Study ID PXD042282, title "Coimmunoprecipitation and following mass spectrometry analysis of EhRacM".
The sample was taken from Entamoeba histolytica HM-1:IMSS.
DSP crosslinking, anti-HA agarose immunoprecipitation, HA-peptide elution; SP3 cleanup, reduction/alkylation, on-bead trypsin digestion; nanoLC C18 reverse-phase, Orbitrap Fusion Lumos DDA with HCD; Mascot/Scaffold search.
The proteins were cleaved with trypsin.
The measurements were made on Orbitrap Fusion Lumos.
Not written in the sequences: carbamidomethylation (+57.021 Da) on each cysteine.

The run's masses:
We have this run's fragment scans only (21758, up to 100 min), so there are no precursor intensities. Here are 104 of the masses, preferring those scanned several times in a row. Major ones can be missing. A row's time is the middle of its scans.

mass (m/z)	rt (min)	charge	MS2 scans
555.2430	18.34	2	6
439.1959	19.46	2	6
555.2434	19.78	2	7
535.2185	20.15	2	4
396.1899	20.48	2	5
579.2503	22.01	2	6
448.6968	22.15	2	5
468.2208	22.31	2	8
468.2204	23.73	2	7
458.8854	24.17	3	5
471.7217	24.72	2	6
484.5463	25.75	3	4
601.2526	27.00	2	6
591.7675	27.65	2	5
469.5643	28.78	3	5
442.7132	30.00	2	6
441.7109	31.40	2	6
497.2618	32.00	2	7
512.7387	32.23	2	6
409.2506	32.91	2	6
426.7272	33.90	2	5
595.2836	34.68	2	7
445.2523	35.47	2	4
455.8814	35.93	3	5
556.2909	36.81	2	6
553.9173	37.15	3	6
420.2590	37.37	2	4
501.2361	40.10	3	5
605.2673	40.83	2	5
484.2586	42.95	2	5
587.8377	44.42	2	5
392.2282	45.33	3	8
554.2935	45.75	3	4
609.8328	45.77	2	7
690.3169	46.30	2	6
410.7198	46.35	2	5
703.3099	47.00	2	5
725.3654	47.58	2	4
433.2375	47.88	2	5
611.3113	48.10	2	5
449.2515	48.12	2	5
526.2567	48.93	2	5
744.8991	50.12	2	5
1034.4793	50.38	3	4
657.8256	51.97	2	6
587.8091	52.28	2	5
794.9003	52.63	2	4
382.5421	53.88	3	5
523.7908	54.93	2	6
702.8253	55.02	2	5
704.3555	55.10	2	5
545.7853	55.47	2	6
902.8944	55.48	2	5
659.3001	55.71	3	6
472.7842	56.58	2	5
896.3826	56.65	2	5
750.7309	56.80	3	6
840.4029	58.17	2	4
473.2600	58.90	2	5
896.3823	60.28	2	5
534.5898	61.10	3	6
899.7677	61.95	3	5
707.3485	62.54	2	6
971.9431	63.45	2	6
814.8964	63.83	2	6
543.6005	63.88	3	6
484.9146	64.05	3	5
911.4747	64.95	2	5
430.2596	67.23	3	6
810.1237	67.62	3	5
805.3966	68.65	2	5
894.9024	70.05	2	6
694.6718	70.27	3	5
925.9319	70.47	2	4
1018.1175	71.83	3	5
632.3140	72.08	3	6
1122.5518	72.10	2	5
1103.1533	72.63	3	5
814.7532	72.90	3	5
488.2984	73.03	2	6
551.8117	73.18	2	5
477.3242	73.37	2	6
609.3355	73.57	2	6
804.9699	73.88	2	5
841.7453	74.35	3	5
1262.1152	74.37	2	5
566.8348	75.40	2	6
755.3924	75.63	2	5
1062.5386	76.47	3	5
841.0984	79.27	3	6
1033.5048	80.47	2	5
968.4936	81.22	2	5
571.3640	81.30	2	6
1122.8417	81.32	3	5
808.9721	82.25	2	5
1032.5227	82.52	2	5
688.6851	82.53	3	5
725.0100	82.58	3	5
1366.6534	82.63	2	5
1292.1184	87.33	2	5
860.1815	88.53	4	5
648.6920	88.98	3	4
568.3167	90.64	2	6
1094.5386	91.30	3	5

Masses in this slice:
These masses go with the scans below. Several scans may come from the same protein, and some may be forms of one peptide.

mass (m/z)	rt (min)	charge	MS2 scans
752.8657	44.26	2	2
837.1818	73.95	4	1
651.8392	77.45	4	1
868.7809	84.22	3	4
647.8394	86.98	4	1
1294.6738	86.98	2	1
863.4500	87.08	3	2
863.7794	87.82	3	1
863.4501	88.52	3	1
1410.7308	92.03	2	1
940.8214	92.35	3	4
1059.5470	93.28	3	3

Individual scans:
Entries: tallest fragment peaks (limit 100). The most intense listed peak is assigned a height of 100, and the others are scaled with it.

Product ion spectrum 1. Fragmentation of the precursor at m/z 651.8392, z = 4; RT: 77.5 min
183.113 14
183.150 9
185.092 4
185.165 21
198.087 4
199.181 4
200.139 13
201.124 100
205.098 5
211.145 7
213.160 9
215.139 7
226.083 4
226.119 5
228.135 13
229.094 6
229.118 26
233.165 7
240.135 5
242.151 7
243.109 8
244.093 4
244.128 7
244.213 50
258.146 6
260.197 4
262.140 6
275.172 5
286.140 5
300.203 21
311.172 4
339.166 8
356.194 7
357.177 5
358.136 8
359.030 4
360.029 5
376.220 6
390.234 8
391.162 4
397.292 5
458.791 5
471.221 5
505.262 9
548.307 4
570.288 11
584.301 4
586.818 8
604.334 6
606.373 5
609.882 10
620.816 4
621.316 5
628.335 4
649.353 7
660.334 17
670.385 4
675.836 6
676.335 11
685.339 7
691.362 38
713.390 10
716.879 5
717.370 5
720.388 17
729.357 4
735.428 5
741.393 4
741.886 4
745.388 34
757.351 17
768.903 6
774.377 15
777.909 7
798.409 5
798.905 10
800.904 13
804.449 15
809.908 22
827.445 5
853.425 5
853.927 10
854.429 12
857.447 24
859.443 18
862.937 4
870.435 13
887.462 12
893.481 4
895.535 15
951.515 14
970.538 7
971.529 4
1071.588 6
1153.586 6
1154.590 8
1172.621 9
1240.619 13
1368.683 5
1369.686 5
Candidate: VINNEFGIVEGLM[+15.9949]TTIHATTATQK
Probability: 99%
From: Glyceraldehyde-3-phosphate dehydrogenase (EHI_008200, C4LVR9)
Fragment matches: 185.165 (a2), 213.160 (b2), 258.146 (y2-NH3), 275.172 (y2), 286.140 (int(VEG)), 358.136 (int(NNE)), 376.220 (y3), 391.162 (int(NEF)), 471.221 (int(INNE)), 548.307 (y5), 570.288 (b5), 586.818 (y11++), 628.335 (y12-CH4SO++), 649.353 (y6), 660.334 (y12++), 713.390 (y14-CH4SO++), 716.879 (y13++), 720.388 (y7), 745.388 (y14++), 757.351 (b7-NH3), 774.377 (b7), 777.909 (y15-CH4SO++), 800.904 (y15-H2O++), 809.908 (y15++), 827.445 (y16-CH4SO++), 857.447 (y8), 859.443 (y16++), 870.435 (b8-NH3), 887.462 (b8), 970.538 (y9), 1071.588 (y10), 1154.590 (b11-H2O), 1172.621 (y11)

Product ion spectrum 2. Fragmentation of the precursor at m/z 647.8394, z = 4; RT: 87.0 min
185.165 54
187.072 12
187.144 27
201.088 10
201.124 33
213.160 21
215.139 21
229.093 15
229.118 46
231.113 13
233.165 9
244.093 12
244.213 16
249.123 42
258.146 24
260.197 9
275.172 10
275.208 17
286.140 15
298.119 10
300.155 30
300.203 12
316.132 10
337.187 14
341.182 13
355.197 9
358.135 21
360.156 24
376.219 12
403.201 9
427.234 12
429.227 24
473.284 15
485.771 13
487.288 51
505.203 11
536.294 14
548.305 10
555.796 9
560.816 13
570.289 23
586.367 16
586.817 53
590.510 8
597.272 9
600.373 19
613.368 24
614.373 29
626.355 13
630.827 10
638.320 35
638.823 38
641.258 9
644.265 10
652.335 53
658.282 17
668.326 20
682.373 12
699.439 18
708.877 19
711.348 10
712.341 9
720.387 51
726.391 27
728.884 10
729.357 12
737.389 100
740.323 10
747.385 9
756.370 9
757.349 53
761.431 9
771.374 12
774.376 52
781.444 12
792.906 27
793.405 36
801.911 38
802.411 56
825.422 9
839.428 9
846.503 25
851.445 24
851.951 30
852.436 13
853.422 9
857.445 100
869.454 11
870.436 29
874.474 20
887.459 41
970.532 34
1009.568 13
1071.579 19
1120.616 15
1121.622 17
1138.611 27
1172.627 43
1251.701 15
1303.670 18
Against scan 1, this peptide measures about 16.00 Da lighter. Shared peaks include scan 1's y3, y5, y7, y8, y9, y10, y11 and y11++. Shifted by that mass, divided by the ion's charge: that scan's y12++ to 652.335, y13++ to 708.877, y14++ to 737.389, y15++ to 801.911, y16++ to 851.445.
Candidate: VINNEFGIVEGLMTTIHATTATQK
Probability: 99%
From: Glyceraldehyde-3-phosphate dehydrogenase (EHI_008200, C4LVR9)
Fragment matches: 185.165 (a2), 187.072 (int(EG)), 187.144 (int(TI-CO)), 201.124 (int(VE-CO)), 213.160 (b2), 215.139 (int(TI)), 229.093 (int(NN)), 229.118 (int(VE)), 244.093 (int(NE)), 258.146 (y2-NH3), 275.172 (y2), 286.140 (int(VEG)), 300.155 (int(EGL)), 358.135 (int(NNE)), 376.219 (y3), 403.201 (int(GLMT)), 429.227 (y8++), 485.771 (y9++), 505.203 (int(NNEF)), 536.294 (y10++), 548.305 (y5), 570.289 (b5), 586.817 (y11++), 652.335 (y12++), 708.877 (y13++), 720.387 (y7), 728.884 (y14-NH3++), 737.389 (y14++), 756.370 (b7-H2O), 757.349 (b7-NH3), 774.376 (b7), 792.906 (y15-H2O++), 793.405 (y15-NH3++), 801.911 (y15++), 802.411 (y15++ isotope), 839.428 (y8-H2O), 851.445 (y16++), 851.951 (y16++ isotope), 857.445 (y8), 869.454 (b8-H2O), 870.436 (b8-NH3), 887.459 (b8), 970.532 (y9), 1071.579 (y10), 1172.627 (y11), 1303.670 (y12)
Probable second peptide in the scan: EFTLAEIEYFVLPDKK/3 at m/z 648.01, with 275.208 (y2), 487.288 (y4), 600.373 (y5), 699.439 (y6), 846.503 (y7), 1009.568 (y8), 1138.611 (y9), 1251.701 (y10)

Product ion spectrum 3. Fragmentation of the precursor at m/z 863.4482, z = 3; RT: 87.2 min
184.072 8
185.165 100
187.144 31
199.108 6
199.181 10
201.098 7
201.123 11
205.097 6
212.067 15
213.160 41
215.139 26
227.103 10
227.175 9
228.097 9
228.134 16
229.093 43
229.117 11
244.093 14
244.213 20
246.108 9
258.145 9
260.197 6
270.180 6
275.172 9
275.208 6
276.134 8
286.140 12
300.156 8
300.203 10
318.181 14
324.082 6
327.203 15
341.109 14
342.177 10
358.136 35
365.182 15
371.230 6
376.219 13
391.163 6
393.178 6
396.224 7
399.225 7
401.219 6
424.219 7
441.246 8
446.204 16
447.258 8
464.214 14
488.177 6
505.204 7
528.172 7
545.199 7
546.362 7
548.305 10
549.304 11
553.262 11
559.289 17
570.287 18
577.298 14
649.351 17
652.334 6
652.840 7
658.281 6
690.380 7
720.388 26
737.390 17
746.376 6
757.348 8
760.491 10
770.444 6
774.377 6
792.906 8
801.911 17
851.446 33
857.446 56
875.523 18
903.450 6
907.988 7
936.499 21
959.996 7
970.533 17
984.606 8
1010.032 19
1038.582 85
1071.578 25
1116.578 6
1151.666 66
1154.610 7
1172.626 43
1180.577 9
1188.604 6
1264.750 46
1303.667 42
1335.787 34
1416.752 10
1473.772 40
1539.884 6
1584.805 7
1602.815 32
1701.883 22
Same neutral mass as scan 2, in a different charge state and at about the same time. Recurring here: scan 2's y9, y10, y11, y12, y12++, y14++, y15++ and y16++.
Candidate: VINNEFGIVEGLMTTIHATTATQK
Probability: 99%
From: Glyceraldehyde-3-phosphate dehydrogenase (EHI_008200, C4LVR9)
Fragment matches: 185.165 (a2), 187.144 (int(TI-CO)), 201.098 (int(NN-CO)), 201.123 (int(VE-CO)), 205.097 (int(FG)), 213.160 (b2), 215.139 (int(TI)), 228.134 (int(IN)), 229.093 (int(NN)), 229.117 (int(VE)), 244.093 (int(NE)), 258.145 (y2-NH3), 270.180 (int(GIV)), 275.172 (y2), 286.140 (int(VEG)), 300.156 (int(EGL)), 318.181 (int(FGI)), 327.203 (b3), 342.177 (int(INN)), 358.136 (int(NNE)), 376.219 (y3), 391.163 (int(NEF)), 399.225 (int(GIVE)), 424.219 (b4-NH3), 441.246 (b4), 447.258 (y4), 505.204 (int(NNEF)), 548.305 (y5), 553.262 (b5-NH3), 570.287 (b5), 649.351 (y6), 652.334 (y12++), 652.840 (y12++ isotope), 720.388 (y7), 737.390 (y14++), 757.348 (b7-NH3), 774.377 (b7), 792.906 (y15-H2O++), 801.911 (y15++), 851.446 (y16++), 857.446 (y8), 907.988 (y17++), 936.499 (y18++), 970.533 (y9), 1010.032 (y19++), 1071.578 (y10), 1154.610 (y11-H2O), 1172.626 (y11), 1188.604 (y22++), 1303.667 (y12), 1416.752 (y13), 1473.772 (y14), 1584.805 (y15-H2O), 1602.815 (y15), 1701.883 (y16)

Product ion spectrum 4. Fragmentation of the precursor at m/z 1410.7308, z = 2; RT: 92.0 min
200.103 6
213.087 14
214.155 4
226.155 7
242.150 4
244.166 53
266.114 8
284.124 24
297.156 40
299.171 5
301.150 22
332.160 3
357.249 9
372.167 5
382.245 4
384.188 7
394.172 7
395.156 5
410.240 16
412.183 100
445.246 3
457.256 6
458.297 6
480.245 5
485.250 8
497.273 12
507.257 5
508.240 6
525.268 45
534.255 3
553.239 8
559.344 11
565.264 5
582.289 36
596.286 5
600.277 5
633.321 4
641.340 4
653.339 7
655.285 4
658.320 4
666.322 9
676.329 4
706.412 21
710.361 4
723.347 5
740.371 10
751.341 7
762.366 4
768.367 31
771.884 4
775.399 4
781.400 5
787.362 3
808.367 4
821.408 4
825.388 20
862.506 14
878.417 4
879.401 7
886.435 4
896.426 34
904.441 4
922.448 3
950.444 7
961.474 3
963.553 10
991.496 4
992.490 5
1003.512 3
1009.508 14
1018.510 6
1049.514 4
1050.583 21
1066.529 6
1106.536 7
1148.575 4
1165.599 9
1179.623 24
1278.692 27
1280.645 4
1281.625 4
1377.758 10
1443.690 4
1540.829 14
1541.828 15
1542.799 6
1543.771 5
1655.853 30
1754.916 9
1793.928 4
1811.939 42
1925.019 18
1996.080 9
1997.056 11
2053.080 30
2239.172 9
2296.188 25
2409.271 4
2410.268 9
Candidate: DPAQIGWGALGVDYVVESTGVFTTIPK
Probability: 99%
From: Glyceraldehyde-3-phosphate dehydrogenase (EHI_008200, C4LVR9)
Fragment matches: 200.103 (int(AQ)), 213.087 (b2), 214.155 (int(QI-CO)), 226.155 (y2-H2O), 242.150 (int(QI)), 244.166 (y2), 266.114 (b3-H2O), 284.124 (b3), 297.156 (int(PAQ)), 299.171 (int(QIG)), 357.249 (y3), 372.167 (int(GWGA)), 384.188 (a4), 394.172 (b4-H2O), 395.156 (b4-NH3), 410.240 (int(PAQI)), 412.183 (b4), 458.297 (y4), 485.250 (int(QIGW)), 497.273 (a5), 507.257 (b5-H2O), 508.240 (b5-NH3), 525.268 (b5), 559.344 (y5), 565.264 (b6-NH3), 582.289 (b6), 653.339 (int(PAQIGW)), 706.412 (y6), 740.371 (a7), 751.341 (b7-NH3), 768.367 (b7), 808.367 (b8-NH3), 825.388 (b8), 862.506 (y8), 878.417 (b9-H2O), 879.401 (b9-NH3), 896.426 (b9), 963.553 (y9), 991.496 (b10-H2O), 992.490 (b10-NH3), 1009.508 (b10), 1049.514 (b11-NH3), 1050.583 (y10), 1066.529 (b11), 1165.599 (b12), 1179.623 (y11), 1278.692 (y12), 1377.758 (y13), 1443.690 (b14), 1540.829 (y14), 1541.828 (y14 isotope), 1655.853 (y15), 1754.916 (y16), 1793.928 (y17-H2O), 1811.939 (y17), 1925.019 (y18), 1996.080 (y19), 2053.080 (y20), 2239.172 (y21), 2296.188 (y22), 2409.271 (y23), 2410.268 (y23 isotope)

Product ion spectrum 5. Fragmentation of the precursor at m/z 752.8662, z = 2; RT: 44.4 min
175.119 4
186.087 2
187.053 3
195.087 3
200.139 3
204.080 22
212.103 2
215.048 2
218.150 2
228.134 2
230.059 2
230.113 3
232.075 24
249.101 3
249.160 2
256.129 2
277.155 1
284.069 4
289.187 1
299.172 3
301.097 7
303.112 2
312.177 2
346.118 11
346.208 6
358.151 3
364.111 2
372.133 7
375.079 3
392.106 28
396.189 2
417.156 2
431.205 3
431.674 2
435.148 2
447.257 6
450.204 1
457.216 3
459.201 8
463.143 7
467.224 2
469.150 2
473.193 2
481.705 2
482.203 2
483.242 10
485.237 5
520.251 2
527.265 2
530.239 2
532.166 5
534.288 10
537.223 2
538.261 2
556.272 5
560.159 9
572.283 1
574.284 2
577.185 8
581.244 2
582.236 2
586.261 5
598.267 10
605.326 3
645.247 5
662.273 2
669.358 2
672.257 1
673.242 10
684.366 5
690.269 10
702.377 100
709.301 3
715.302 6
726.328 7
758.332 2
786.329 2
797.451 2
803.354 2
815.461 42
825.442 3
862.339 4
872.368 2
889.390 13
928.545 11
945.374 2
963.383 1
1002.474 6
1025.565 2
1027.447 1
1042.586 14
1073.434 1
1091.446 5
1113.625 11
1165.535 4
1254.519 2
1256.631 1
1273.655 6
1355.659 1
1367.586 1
Candidate: CACANIIPASTGAAK
Probability: 99%
From: Glyceraldehyde-3-phosphate dehydrogenase (EHI_008200, C4LVR9)
Fragment matches: 186.087 (int(AN)), 200.139 (y2-H2O), 204.080 (a2), 212.103 (int(TGA-H2O)), 218.150 (y2), 228.134 (int(NI)), 230.113 (int(TGA)), 232.075 (b2), 256.129 (int(PAS)), 289.187 (y3), 299.172 (int(ANI)), 303.112 (int(ACA)), 346.118 (int(CAN)), 346.208 (y4), 364.111 (a3), 392.106 (b3), 417.156 (int(ACAN)), 435.148 (a4), 447.257 (y5), 459.201 (int(CANI)), 463.143 (b4), 485.237 (int(PASTGA)), 534.288 (y6), 560.159 (b5-NH3), 577.185 (b5), 605.326 (y7), 662.273 (a6), 672.257 (b6-H2O), 673.242 (b6-NH3), 684.366 (y8-H2O), 690.269 (b6), 702.377 (y8), 786.329 (b7-NH3), 797.451 (y9-H2O), 803.354 (b7), 815.461 (y9), 928.545 (y10), 1025.565 (y11-NH3), 1042.586 (y11), 1113.625 (y12), 1256.631 (y13-NH3), 1273.655 (y13)

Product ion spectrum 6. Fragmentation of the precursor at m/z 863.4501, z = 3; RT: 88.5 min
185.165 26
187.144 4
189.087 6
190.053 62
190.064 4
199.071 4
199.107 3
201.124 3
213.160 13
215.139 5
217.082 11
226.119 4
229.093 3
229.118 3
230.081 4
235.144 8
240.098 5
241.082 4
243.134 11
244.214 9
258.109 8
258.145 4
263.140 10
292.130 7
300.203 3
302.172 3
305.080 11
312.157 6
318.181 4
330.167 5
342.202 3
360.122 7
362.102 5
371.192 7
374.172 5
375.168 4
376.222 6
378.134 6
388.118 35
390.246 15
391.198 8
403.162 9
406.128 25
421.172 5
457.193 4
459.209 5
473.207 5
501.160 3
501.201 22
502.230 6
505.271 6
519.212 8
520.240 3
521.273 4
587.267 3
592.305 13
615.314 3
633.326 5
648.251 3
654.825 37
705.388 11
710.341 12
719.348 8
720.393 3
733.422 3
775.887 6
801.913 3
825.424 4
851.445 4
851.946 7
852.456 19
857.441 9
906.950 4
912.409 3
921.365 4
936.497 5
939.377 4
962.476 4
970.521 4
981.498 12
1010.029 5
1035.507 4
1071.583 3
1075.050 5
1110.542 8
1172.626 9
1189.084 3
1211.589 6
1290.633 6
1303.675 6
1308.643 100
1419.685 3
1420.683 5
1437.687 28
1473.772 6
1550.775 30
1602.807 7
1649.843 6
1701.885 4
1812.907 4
The same neutral mass as scan 2, in a different charge state, but 2 min later. Recurring here: that scan's y7, y8, y9, y10, y11, y12, y15++ and y16++.
Candidate: VINNEFGIVEGLMTTIHATTATQK
Probability: 90%
From: Glyceraldehyde-3-phosphate dehydrogenase (EHI_008200, C4LVR9)
Fragment matches: 185.165 (a2), 213.160 (b2), 258.145 (y2-NH3), 376.222 (y3), 720.393 (y7), 801.913 (y15++), 851.445 (y16++), 851.946 (y16++ isotope), 857.441 (y8), 936.497 (y18++), 970.521 (y9), 1010.029 (y19++), 1071.583 (y10), 1172.626 (y11), 1303.675 (y12), 1473.772 (y14), 1602.807 (y15), 1701.885 (y16)

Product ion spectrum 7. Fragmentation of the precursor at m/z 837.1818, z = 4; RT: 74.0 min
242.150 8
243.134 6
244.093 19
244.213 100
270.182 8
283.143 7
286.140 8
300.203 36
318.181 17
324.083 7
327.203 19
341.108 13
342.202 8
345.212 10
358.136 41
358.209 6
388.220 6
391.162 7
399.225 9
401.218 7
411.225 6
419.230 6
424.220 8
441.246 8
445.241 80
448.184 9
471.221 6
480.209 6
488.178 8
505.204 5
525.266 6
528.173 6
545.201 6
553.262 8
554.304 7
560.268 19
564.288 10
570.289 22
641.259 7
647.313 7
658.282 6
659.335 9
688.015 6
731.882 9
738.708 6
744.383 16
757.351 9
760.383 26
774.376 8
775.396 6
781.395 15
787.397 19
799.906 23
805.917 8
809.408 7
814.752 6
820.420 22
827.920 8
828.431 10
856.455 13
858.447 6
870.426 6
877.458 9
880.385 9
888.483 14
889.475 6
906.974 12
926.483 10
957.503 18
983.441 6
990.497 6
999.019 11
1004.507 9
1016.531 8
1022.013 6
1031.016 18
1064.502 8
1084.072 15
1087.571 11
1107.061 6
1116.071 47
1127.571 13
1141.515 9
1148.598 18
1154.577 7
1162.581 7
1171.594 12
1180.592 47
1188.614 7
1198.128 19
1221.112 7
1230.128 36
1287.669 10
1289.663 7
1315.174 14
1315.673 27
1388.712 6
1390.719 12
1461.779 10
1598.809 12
Against scan 1, the neutral mass is about 741.37 Da heavier. The peaks in common include that scan's b5 and b7. Shifted by that mass, divided by the ion's charge: scan 1's y2 to 1016.531 (y10 here), y5 to 1289.663 (y13 here), y6 to 1390.719 (y14 here), y8 to 1598.809 (y16 here), y11++ to 957.503 (y19++ here).
Candidate: VINNEFGIVEGLM[+15.9949]TTIHATTATQKTVDGPSGK
Probability: 99%
From: Glyceraldehyde-3-phosphate dehydrogenase (EHI_008200, C4LVR9)
Fragment matches: 244.093 (int(NE)), 270.182 (int(GIV)), 286.140 (int(VEG)), 318.181 (int(FGI)), 327.203 (b3), 342.202 (int(IVE)), 358.136 (int(NNE)), 358.209 (int(TQK)), 388.220 (y4), 391.162 (int(NEF)), 399.225 (int(GIVE)), 424.220 (b4-NH3), 441.246 (b4), 445.241 (y5), 448.184 (int(NEFG)), 471.221 (int(INNE)), 505.204 (int(NNEF)), 553.262 (b5-NH3), 560.268 (y6), 570.289 (b5), 659.335 (y7), 744.383 (y22+++), 757.351 (b7-NH3), 760.383 (y8), 774.376 (b7), 787.397 (y23+++), 799.906 (y16++), 820.420 (y24+++), 856.455 (y17++), 870.426 (b8-NH3), 888.483 (y9), 906.974 (y18++), 957.503 (y19++), 999.019 (y20-CH4SO++), 1016.531 (y10), 1022.013 (y20-H2O++), 1031.016 (y20++), 1084.072 (y22-CH4SO++), 1087.571 (y21++), 1107.061 (y22-H2O++), 1116.071 (y22++), 1148.598 (y23-CH4SO++), 1154.577 (b11-H2O), 1171.594 (y12-NH3), 1180.592 (y23++), 1188.614 (y12), 1198.128 (y24-CH4SO++), 1221.112 (b23-NH3++), 1230.128 (y24++), 1289.663 (y13), 1315.174 (y26++), 1315.673 (y26++ isotope), 1388.712 (y27++), 1390.719 (y14), 1598.809 (y16)

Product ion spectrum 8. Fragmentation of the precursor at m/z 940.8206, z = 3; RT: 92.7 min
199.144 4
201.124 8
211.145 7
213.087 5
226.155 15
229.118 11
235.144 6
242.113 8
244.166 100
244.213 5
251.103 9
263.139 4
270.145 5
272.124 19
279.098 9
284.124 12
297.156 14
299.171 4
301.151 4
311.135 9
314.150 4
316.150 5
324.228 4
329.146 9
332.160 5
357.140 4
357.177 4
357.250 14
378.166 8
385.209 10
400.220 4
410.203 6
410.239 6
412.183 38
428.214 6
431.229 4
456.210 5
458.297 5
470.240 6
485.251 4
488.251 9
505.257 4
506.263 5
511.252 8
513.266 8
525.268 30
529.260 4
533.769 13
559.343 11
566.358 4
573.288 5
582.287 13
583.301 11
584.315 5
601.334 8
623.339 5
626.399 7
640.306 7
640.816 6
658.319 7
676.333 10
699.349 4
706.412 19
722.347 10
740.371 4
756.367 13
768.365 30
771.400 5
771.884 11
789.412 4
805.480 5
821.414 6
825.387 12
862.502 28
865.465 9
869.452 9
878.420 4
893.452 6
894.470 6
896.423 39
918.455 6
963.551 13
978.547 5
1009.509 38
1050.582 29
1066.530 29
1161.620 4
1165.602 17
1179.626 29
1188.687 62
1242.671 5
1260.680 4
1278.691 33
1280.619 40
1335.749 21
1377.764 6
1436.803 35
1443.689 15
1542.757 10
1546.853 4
Candidate: PDAQIGWGALGVDYVVESTGVFTTIPK
Probability: 45%
Alternatives: DPAQIGWGALGVDYVVESTGVFTTIPK [30%]
Fragment matches under the best match: 199.144 (int(VV)), 201.124 (int(VE-CO)), 211.145 (int(IP)), 213.087 (b2), 226.155 (y2-H2O), 229.118 (int(VE)), 235.144 (int(YV-CO)), 244.166 (y2), 251.103 (int(DY-CO)), 263.139 (int(YV)), 272.124 (int(GVD)), 279.098 (int(DY)), 284.124 (b3), 299.171 (int(QIG)), 316.150 (int(VES)), 357.250 (y3), 378.166 (int(VDY)), 385.209 (int(LGVD)), 412.183 (b4), 428.214 (int(DAQI)), 458.297 (y4), 485.251 (int(QIGW)), 525.268 (b5), 559.343 (y5), 582.287 (b6), 706.412 (y6), 740.371 (a7), 768.365 (b7), 805.480 (y7), 825.387 (b8), 862.502 (y8), 869.452 (y16-NH3++), 878.420 (b9-H2O), 896.423 (b9), 963.551 (y9), 1009.509 (b10), 1050.582 (y10), 1066.530 (b11), 1161.620 (y11-H2O), 1165.602 (b12), 1179.626 (y11), 1260.680 (y12-H2O), 1278.691 (y12), 1280.619 (b13), 1377.764 (y13), 1443.689 (b14), 1542.757 (b15)

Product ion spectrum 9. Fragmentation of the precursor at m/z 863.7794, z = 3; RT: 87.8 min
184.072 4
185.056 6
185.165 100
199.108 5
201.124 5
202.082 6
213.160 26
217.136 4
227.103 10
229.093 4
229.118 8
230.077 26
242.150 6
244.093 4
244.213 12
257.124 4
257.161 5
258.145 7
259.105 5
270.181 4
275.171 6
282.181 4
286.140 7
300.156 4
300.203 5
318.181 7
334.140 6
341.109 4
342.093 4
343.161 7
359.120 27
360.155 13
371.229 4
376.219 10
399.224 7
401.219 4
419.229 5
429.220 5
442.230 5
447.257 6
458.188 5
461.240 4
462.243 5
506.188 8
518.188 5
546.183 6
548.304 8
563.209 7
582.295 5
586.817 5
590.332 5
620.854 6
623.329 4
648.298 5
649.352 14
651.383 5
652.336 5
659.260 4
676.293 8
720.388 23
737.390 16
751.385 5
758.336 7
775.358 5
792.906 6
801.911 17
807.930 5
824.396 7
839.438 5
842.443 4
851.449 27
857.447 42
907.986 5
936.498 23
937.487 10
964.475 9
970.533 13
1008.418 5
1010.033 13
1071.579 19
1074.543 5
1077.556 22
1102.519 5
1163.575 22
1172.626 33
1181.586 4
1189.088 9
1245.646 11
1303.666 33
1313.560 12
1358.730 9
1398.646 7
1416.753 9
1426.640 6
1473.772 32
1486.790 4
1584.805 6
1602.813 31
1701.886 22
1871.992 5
Against scan 2, this peptide measures about 0.99 Da heavier. The peaks in common include that scan's y10, y11, y11++, y12, y12++, y14++, y15++ and y16++. Shifted by that mass: that scan's b7 to 775.358.
Candidate: VINN[+0.9840]EFGIVEGLMTTIHATTATQK
Probability: 55%
Alternatives: VIN[+0.9840]NEFGIVEGLMTTIHATTATQK [45%]
From: Glyceraldehyde-3-phosphate dehydrogenase (EHI_008200, C4LVR9)
Fragment matches under the best match: 185.165 (a2), 201.124 (int(VE-CO)), 202.082 (int(NN[+0.9840]-CO)), 213.160 (b2), 229.118 (int(VE)), 230.077 (int(NN[+0.9840])), 257.161 (y2-H2O), 258.145 (y2-NH3), 270.181 (int(GIV)), 275.171 (y2), 286.140 (int(VEG)), 300.156 (int(EGL)), 318.181 (int(FGI)), 334.140 (int(EFG)), 341.109 (int(NN[+0.9840]E-H2O)), 343.161 (int(INN[+0.9840])), 359.120 (int(NN[+0.9840]E)), 376.219 (y3), 399.224 (int(GIVE)), 442.230 (b4), 447.257 (y4), 506.188 (int(NN[+0.9840]EF)), 548.304 (y5), 586.817 (y11++), 649.352 (y6), 652.336 (y12++), 720.388 (y7), 737.390 (y14++), 758.336 (b7-NH3), 775.358 (b7), 792.906 (y15-H2O++), 801.911 (y15++), 839.438 (y8-H2O), 842.443 (y16-H2O++), 851.449 (y16++), 857.447 (y8), 907.986 (y17++), 936.498 (y18++), 970.533 (y9), 1010.033 (y19++), 1071.579 (y10), 1172.626 (y11), 1189.088 (y22++), 1303.666 (y12), 1416.753 (y13), 1473.772 (y14), 1584.805 (y15-H2O), 1602.813 (y15), 1701.886 (y16), 1871.992 (y18)

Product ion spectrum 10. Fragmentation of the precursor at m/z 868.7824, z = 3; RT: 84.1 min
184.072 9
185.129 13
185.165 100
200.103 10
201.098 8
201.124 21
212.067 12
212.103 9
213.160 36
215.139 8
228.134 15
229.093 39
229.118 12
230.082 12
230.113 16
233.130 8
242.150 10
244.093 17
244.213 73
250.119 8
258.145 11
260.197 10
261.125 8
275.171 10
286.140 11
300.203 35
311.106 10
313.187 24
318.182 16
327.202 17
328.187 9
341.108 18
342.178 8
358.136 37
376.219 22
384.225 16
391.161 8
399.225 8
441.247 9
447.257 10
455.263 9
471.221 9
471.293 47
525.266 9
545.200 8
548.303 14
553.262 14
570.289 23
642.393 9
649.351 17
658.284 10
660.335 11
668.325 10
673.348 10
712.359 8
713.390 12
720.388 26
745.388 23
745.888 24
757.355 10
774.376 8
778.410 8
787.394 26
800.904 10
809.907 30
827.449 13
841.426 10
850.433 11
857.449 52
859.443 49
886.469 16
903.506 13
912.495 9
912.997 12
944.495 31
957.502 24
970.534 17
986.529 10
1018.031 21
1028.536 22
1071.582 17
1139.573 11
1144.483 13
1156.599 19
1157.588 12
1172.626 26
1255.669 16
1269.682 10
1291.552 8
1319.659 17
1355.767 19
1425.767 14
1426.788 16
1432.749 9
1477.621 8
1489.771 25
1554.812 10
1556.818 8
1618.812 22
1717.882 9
The same neutral mass as scan 1, at another charge, but 7 min later. Shared peaks include that scan's y8, y9, y10, y11, y12++, y14++, y15++ and y16++.
Candidate: VINNEFGIVEGLM[+15.9949]TTIHATTATQK
Probability: 99%
From: Glyceraldehyde-3-phosphate dehydrogenase (EHI_008200, C4LVR9)
Fragment matches: 185.165 (a2), 201.098 (int(NN-CO)), 201.124 (int(VE-CO)), 212.103 (int(TQ-H2O)), 213.160 (b2), 215.139 (int(TI)), 228.134 (int(IN)), 229.093 (int(NN)), 229.118 (int(VE)), 230.113 (int(TQ)), 233.130 (int(LM[+15.9949]-CO)), 244.093 (int(NE)), 258.145 (y2-NH3), 261.125 (int(LM[+15.9949])), 275.171 (y2), 286.140 (int(VEG)), 318.182 (int(FGI)), 327.202 (b3), 342.178 (int(INN)), 358.136 (int(NNE)), 376.219 (y3), 391.161 (int(NEF)), 399.225 (int(GIVE)), 441.247 (b4), 447.257 (y4), 471.221 (int(INNE)), 548.303 (y5), 553.262 (b5-NH3), 570.289 (b5), 649.351 (y6), 660.335 (y12++), 713.390 (y14-CH4SO++), 720.388 (y7), 745.388 (y14++), 745.888 (y14++ isotope), 757.355 (b7-NH3), 774.376 (b7), 800.904 (y15-H2O++), 809.907 (y15++), 827.449 (y16-CH4SO++), 850.433 (y16-H2O++), 857.449 (y8), 859.443 (y16++), 912.495 (y18-CH4SO++), 912.997 (y18-CH4SO++ isotope), 944.495 (y18++), 970.534 (y9), 986.529 (b9), 1018.031 (y19++), 1071.582 (y10), 1139.573 (y21++), 1172.626 (y11), 1255.669 (y12-CH4SO), 1319.659 (y12), 1425.767 (y14-CH4SO), 1432.749 (y13), 1489.771 (y14), 1554.812 (y15-CH4SO), 1618.812 (y15), 1717.882 (y16)

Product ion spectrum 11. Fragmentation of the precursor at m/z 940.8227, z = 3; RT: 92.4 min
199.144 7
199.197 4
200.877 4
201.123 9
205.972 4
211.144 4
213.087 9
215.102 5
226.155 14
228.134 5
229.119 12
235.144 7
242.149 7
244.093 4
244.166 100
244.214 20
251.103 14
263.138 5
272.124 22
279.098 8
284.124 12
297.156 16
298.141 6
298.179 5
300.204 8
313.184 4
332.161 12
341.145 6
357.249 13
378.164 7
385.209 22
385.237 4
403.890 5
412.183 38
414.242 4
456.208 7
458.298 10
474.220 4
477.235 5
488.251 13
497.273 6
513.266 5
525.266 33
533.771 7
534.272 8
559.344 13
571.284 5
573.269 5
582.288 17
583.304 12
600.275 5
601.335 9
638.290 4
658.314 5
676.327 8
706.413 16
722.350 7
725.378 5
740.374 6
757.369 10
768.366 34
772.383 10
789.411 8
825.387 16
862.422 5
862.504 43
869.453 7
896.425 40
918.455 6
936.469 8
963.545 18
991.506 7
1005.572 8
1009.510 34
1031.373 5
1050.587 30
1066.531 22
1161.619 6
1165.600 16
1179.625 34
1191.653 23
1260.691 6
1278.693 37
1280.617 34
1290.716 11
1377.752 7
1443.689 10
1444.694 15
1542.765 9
The same neutral mass as scan 4, at another charge and at about the same time. Shared peaks include scan 4's y5, y6, y8, y9, y10, y11, y12 and y13.
Candidate: DPAQIGWGALGVDYVVESTGVFTTIPK
Probability: 90%
Alternatives: PDAQIGWGALGVDYVVESTGVFTTIPK [5%]
From: Glyceraldehyde-3-phosphate dehydrogenase (EHI_008200, C4LVR9)
Fragment matches under the best match: 199.144 (int(VV)), 201.123 (int(VE-CO)), 211.144 (int(IP)), 213.087 (b2), 215.102 (int(VD)), 226.155 (y2-H2O), 229.119 (int(VE)), 235.144 (int(YV-CO)), 242.149 (int(QI)), 244.166 (y2), 251.103 (int(DY-CO)), 263.138 (int(YV)), 272.124 (int(GVD)), 279.098 (int(DY)), 284.124 (b3), 297.156 (int(PAQ)), 313.184 (int(AQI)), 357.249 (y3), 378.164 (int(VDY)), 385.209 (int(LGVD)), 412.183 (b4), 458.298 (y4), 477.235 (int(VDYV)), 497.273 (a5), 525.266 (b5), 559.344 (y5), 582.288 (b6), 706.413 (y6), 740.374 (a7), 768.366 (b7), 825.387 (b8), 862.504 (y8), 869.453 (y16-NH3++), 896.425 (b9), 963.545 (y9), 991.506 (b10-H2O), 1009.510 (b10), 1050.587 (y10), 1066.531 (b11), 1161.619 (y11-H2O), 1165.600 (b12), 1179.625 (y11), 1260.691 (y12-H2O), 1278.693 (y12), 1280.617 (b13), 1377.752 (y13), 1443.689 (b14), 1444.694 (b14 isotope), 1542.765 (b15)

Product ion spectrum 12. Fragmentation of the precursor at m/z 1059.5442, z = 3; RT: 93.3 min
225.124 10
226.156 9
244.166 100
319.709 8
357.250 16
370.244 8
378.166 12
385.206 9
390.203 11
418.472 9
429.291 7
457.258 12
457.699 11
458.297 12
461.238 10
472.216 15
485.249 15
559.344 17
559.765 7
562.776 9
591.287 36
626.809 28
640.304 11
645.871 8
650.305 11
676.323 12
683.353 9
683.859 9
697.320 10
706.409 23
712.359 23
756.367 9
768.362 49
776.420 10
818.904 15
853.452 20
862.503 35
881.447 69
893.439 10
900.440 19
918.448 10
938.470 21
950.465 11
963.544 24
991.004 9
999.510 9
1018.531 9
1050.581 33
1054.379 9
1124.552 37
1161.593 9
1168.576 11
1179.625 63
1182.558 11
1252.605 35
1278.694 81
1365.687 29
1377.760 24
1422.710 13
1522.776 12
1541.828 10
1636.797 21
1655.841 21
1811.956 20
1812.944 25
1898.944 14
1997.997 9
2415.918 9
Relative to scan 4, this peptide measures about 356.16 Da heavier. The peaks in common include that scan's y8, y9, y10, y11, y12, y13, y15 and y17. Shifted by that mass: scan 4's b4 to 768.362 (b7 here), b5 to 881.447 (b8 here), b6 to 938.470 (b9 here), b7 to 1124.552 (b10 here), b9 to 1252.605 (b12 here).
Candidate: AERDPAQIGWGALGVDYVVESTGVFTTIPK
Probability: 99%
From: Glyceraldehyde-3-phosphate dehydrogenase (EHI_008200, C4LVR9)
Fragment matches: 226.156 (y2-H2O), 244.166 (y2), 357.250 (y3), 378.166 (int(VDY)), 385.206 (int(LGVD)), 458.297 (y4), 472.216 (b4), 485.249 (int(QIGW)), 559.344 (y5), 562.776 (b10++), 591.287 (b11++), 626.809 (b12++), 640.304 (b6), 683.353 (b13++), 683.859 (b13++ isotope), 706.409 (y6), 768.362 (b7), 818.904 (b16++), 853.452 (a8), 862.503 (y8), 881.447 (b8), 900.440 (b17++), 938.470 (b9), 963.544 (y9), 991.004 (b19-NH3++), 999.510 (b19++), 1018.531 (y20-NH3++), 1050.581 (y10), 1124.552 (b10), 1179.625 (y11), 1252.605 (b12), 1278.694 (y12), 1365.687 (b13), 1377.760 (y13), 1422.710 (b14), 1636.797 (b16), 1655.841 (y15), 1811.956 (y17), 1898.944 (b18), 1997.997 (b19)

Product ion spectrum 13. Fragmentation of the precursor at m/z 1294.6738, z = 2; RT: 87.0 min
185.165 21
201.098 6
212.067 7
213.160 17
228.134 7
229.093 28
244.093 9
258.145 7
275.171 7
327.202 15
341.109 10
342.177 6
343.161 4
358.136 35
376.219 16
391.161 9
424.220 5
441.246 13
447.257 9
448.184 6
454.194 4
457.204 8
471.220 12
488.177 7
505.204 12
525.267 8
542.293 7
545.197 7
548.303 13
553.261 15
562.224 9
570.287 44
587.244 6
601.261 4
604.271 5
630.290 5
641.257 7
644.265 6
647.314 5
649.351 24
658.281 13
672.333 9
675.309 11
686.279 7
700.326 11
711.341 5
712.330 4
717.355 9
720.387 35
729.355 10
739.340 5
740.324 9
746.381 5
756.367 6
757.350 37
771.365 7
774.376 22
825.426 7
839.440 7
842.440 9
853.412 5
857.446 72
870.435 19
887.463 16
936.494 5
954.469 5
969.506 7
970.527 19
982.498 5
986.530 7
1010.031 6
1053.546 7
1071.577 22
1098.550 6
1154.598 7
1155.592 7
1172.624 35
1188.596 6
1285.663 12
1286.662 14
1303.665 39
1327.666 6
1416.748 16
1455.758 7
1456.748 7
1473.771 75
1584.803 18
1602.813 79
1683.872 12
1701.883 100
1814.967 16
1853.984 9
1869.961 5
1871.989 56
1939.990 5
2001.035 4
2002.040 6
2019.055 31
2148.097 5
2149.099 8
Same neutral mass as scan 2, in a different charge state and at about the same time. The peaks in common include scan 2's y3, y5, y7, y8, y9, y10, y11 and y12.
Candidate: VINNEFGIVEGLMTTIHATTATQK
Probability: 99%
From: Glyceraldehyde-3-phosphate dehydrogenase (EHI_008200, C4LVR9)
Fragment matches: 185.165 (a2), 201.098 (int(NN-CO)), 213.160 (b2), 228.134 (int(IN)), 229.093 (int(NN)), 244.093 (int(NE)), 258.145 (y2-NH3), 275.171 (y2), 327.202 (b3), 342.177 (int(INN)), 358.136 (int(NNE)), 376.219 (y3), 391.161 (int(NEF)), 424.220 (b4-NH3), 441.246 (b4), 447.257 (y4), 448.184 (int(NEFG)), 471.220 (int(INNE)), 505.204 (int(NNEF)), 542.293 (a5), 548.303 (y5), 553.261 (b5-NH3), 570.287 (b5), 649.351 (y6), 700.326 (b6-NH3), 717.355 (b6), 720.387 (y7), 746.381 (a7), 756.367 (b7-H2O), 757.350 (b7-NH3), 774.376 (b7), 839.440 (y8-H2O), 842.440 (y16-H2O++), 857.446 (y8), 870.435 (b8-NH3), 887.463 (b8), 936.494 (y18++), 969.506 (b9-NH3), 970.527 (y9), 986.530 (b9), 1010.031 (y19++), 1071.577 (y10), 1098.550 (b10-NH3), 1155.592 (y11-NH3), 1172.624 (y11), 1188.596 (y22++), 1303.665 (y12), 1416.748 (y13), 1455.758 (y14-H2O), 1456.748 (y14-NH3), 1473.771 (y14), 1584.803 (y15-H2O), 1602.813 (y15), 1683.872 (y16-H2O), 1701.883 (y16), 1814.967 (y17), 1853.984 (y18-H2O), 1871.989 (y18), 1939.990 (b18), 2001.035 (y19-H2O), 2002.040 (y19-NH3), 2019.055 (y19), 2148.097 (y20), 2149.099 (y20 isotope)

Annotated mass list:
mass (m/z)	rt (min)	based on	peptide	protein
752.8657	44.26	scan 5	CACANIIPASTGAAK	Glyceraldehyde-3-phosphate dehydrogenase (C4LVR9)
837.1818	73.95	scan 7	VINNEFGIVEGLM[+15.9949]TTIHATTATQKTVDGPSGK	Glyceraldehyde-3-phosphate dehydrogenase (C4LVR9)
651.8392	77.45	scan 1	VINNEFGIVEGLM[+15.9949]TTIHATTATQK	Glyceraldehyde-3-phosphate dehydrogenase (C4LVR9)
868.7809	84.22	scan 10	VINNEFGIVEGLM[+15.9949]TTIHATTATQK	Glyceraldehyde-3-phosphate dehydrogenase (C4LVR9)
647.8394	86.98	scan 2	VINNEFGIVEGLMTTIHATTATQK	Glyceraldehyde-3-phosphate dehydrogenase (C4LVR9)
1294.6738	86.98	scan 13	VINNEFGIVEGLMTTIHATTATQK	Glyceraldehyde-3-phosphate dehydrogenase (C4LVR9)
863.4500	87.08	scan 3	VINNEFGIVEGLMTTIHATTATQK	Glyceraldehyde-3-phosphate dehydrogenase (C4LVR9)
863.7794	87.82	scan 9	VINN[+0.9840]EFGIVEGLMTTIHATTATQK (site uncertain)	Glyceraldehyde-3-phosphate dehydrogenase (C4LVR9)
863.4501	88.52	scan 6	VINNEFGIVEGLMTTIHATTATQK	Glyceraldehyde-3-phosphate dehydrogenase (C4LVR9)
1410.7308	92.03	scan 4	DPAQIGWGALGVDYVVESTGVFTTIPK	Glyceraldehyde-3-phosphate dehydrogenase (C4LVR9)
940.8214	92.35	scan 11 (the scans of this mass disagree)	DPAQIGWGALGVDYVVESTGVFTTIPK	Glyceraldehyde-3-phosphate dehydrogenase (C4LVR9)
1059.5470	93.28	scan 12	AERDPAQIGWGALGVDYVVESTGVFTTIPK	Glyceraldehyde-3-phosphate dehydrogenase (C4LVR9)

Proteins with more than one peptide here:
- Scans 1, 2, 3, 4, 5, 6, 7, 9, 10, 11, 12 and 13: 5 peptides of Glyceraldehyde-3-phosphate dehydrogenase (EHI_008200, C4LVR9). These scans cover residues 77-106, 162-193 and 200-214 of its 334 residues.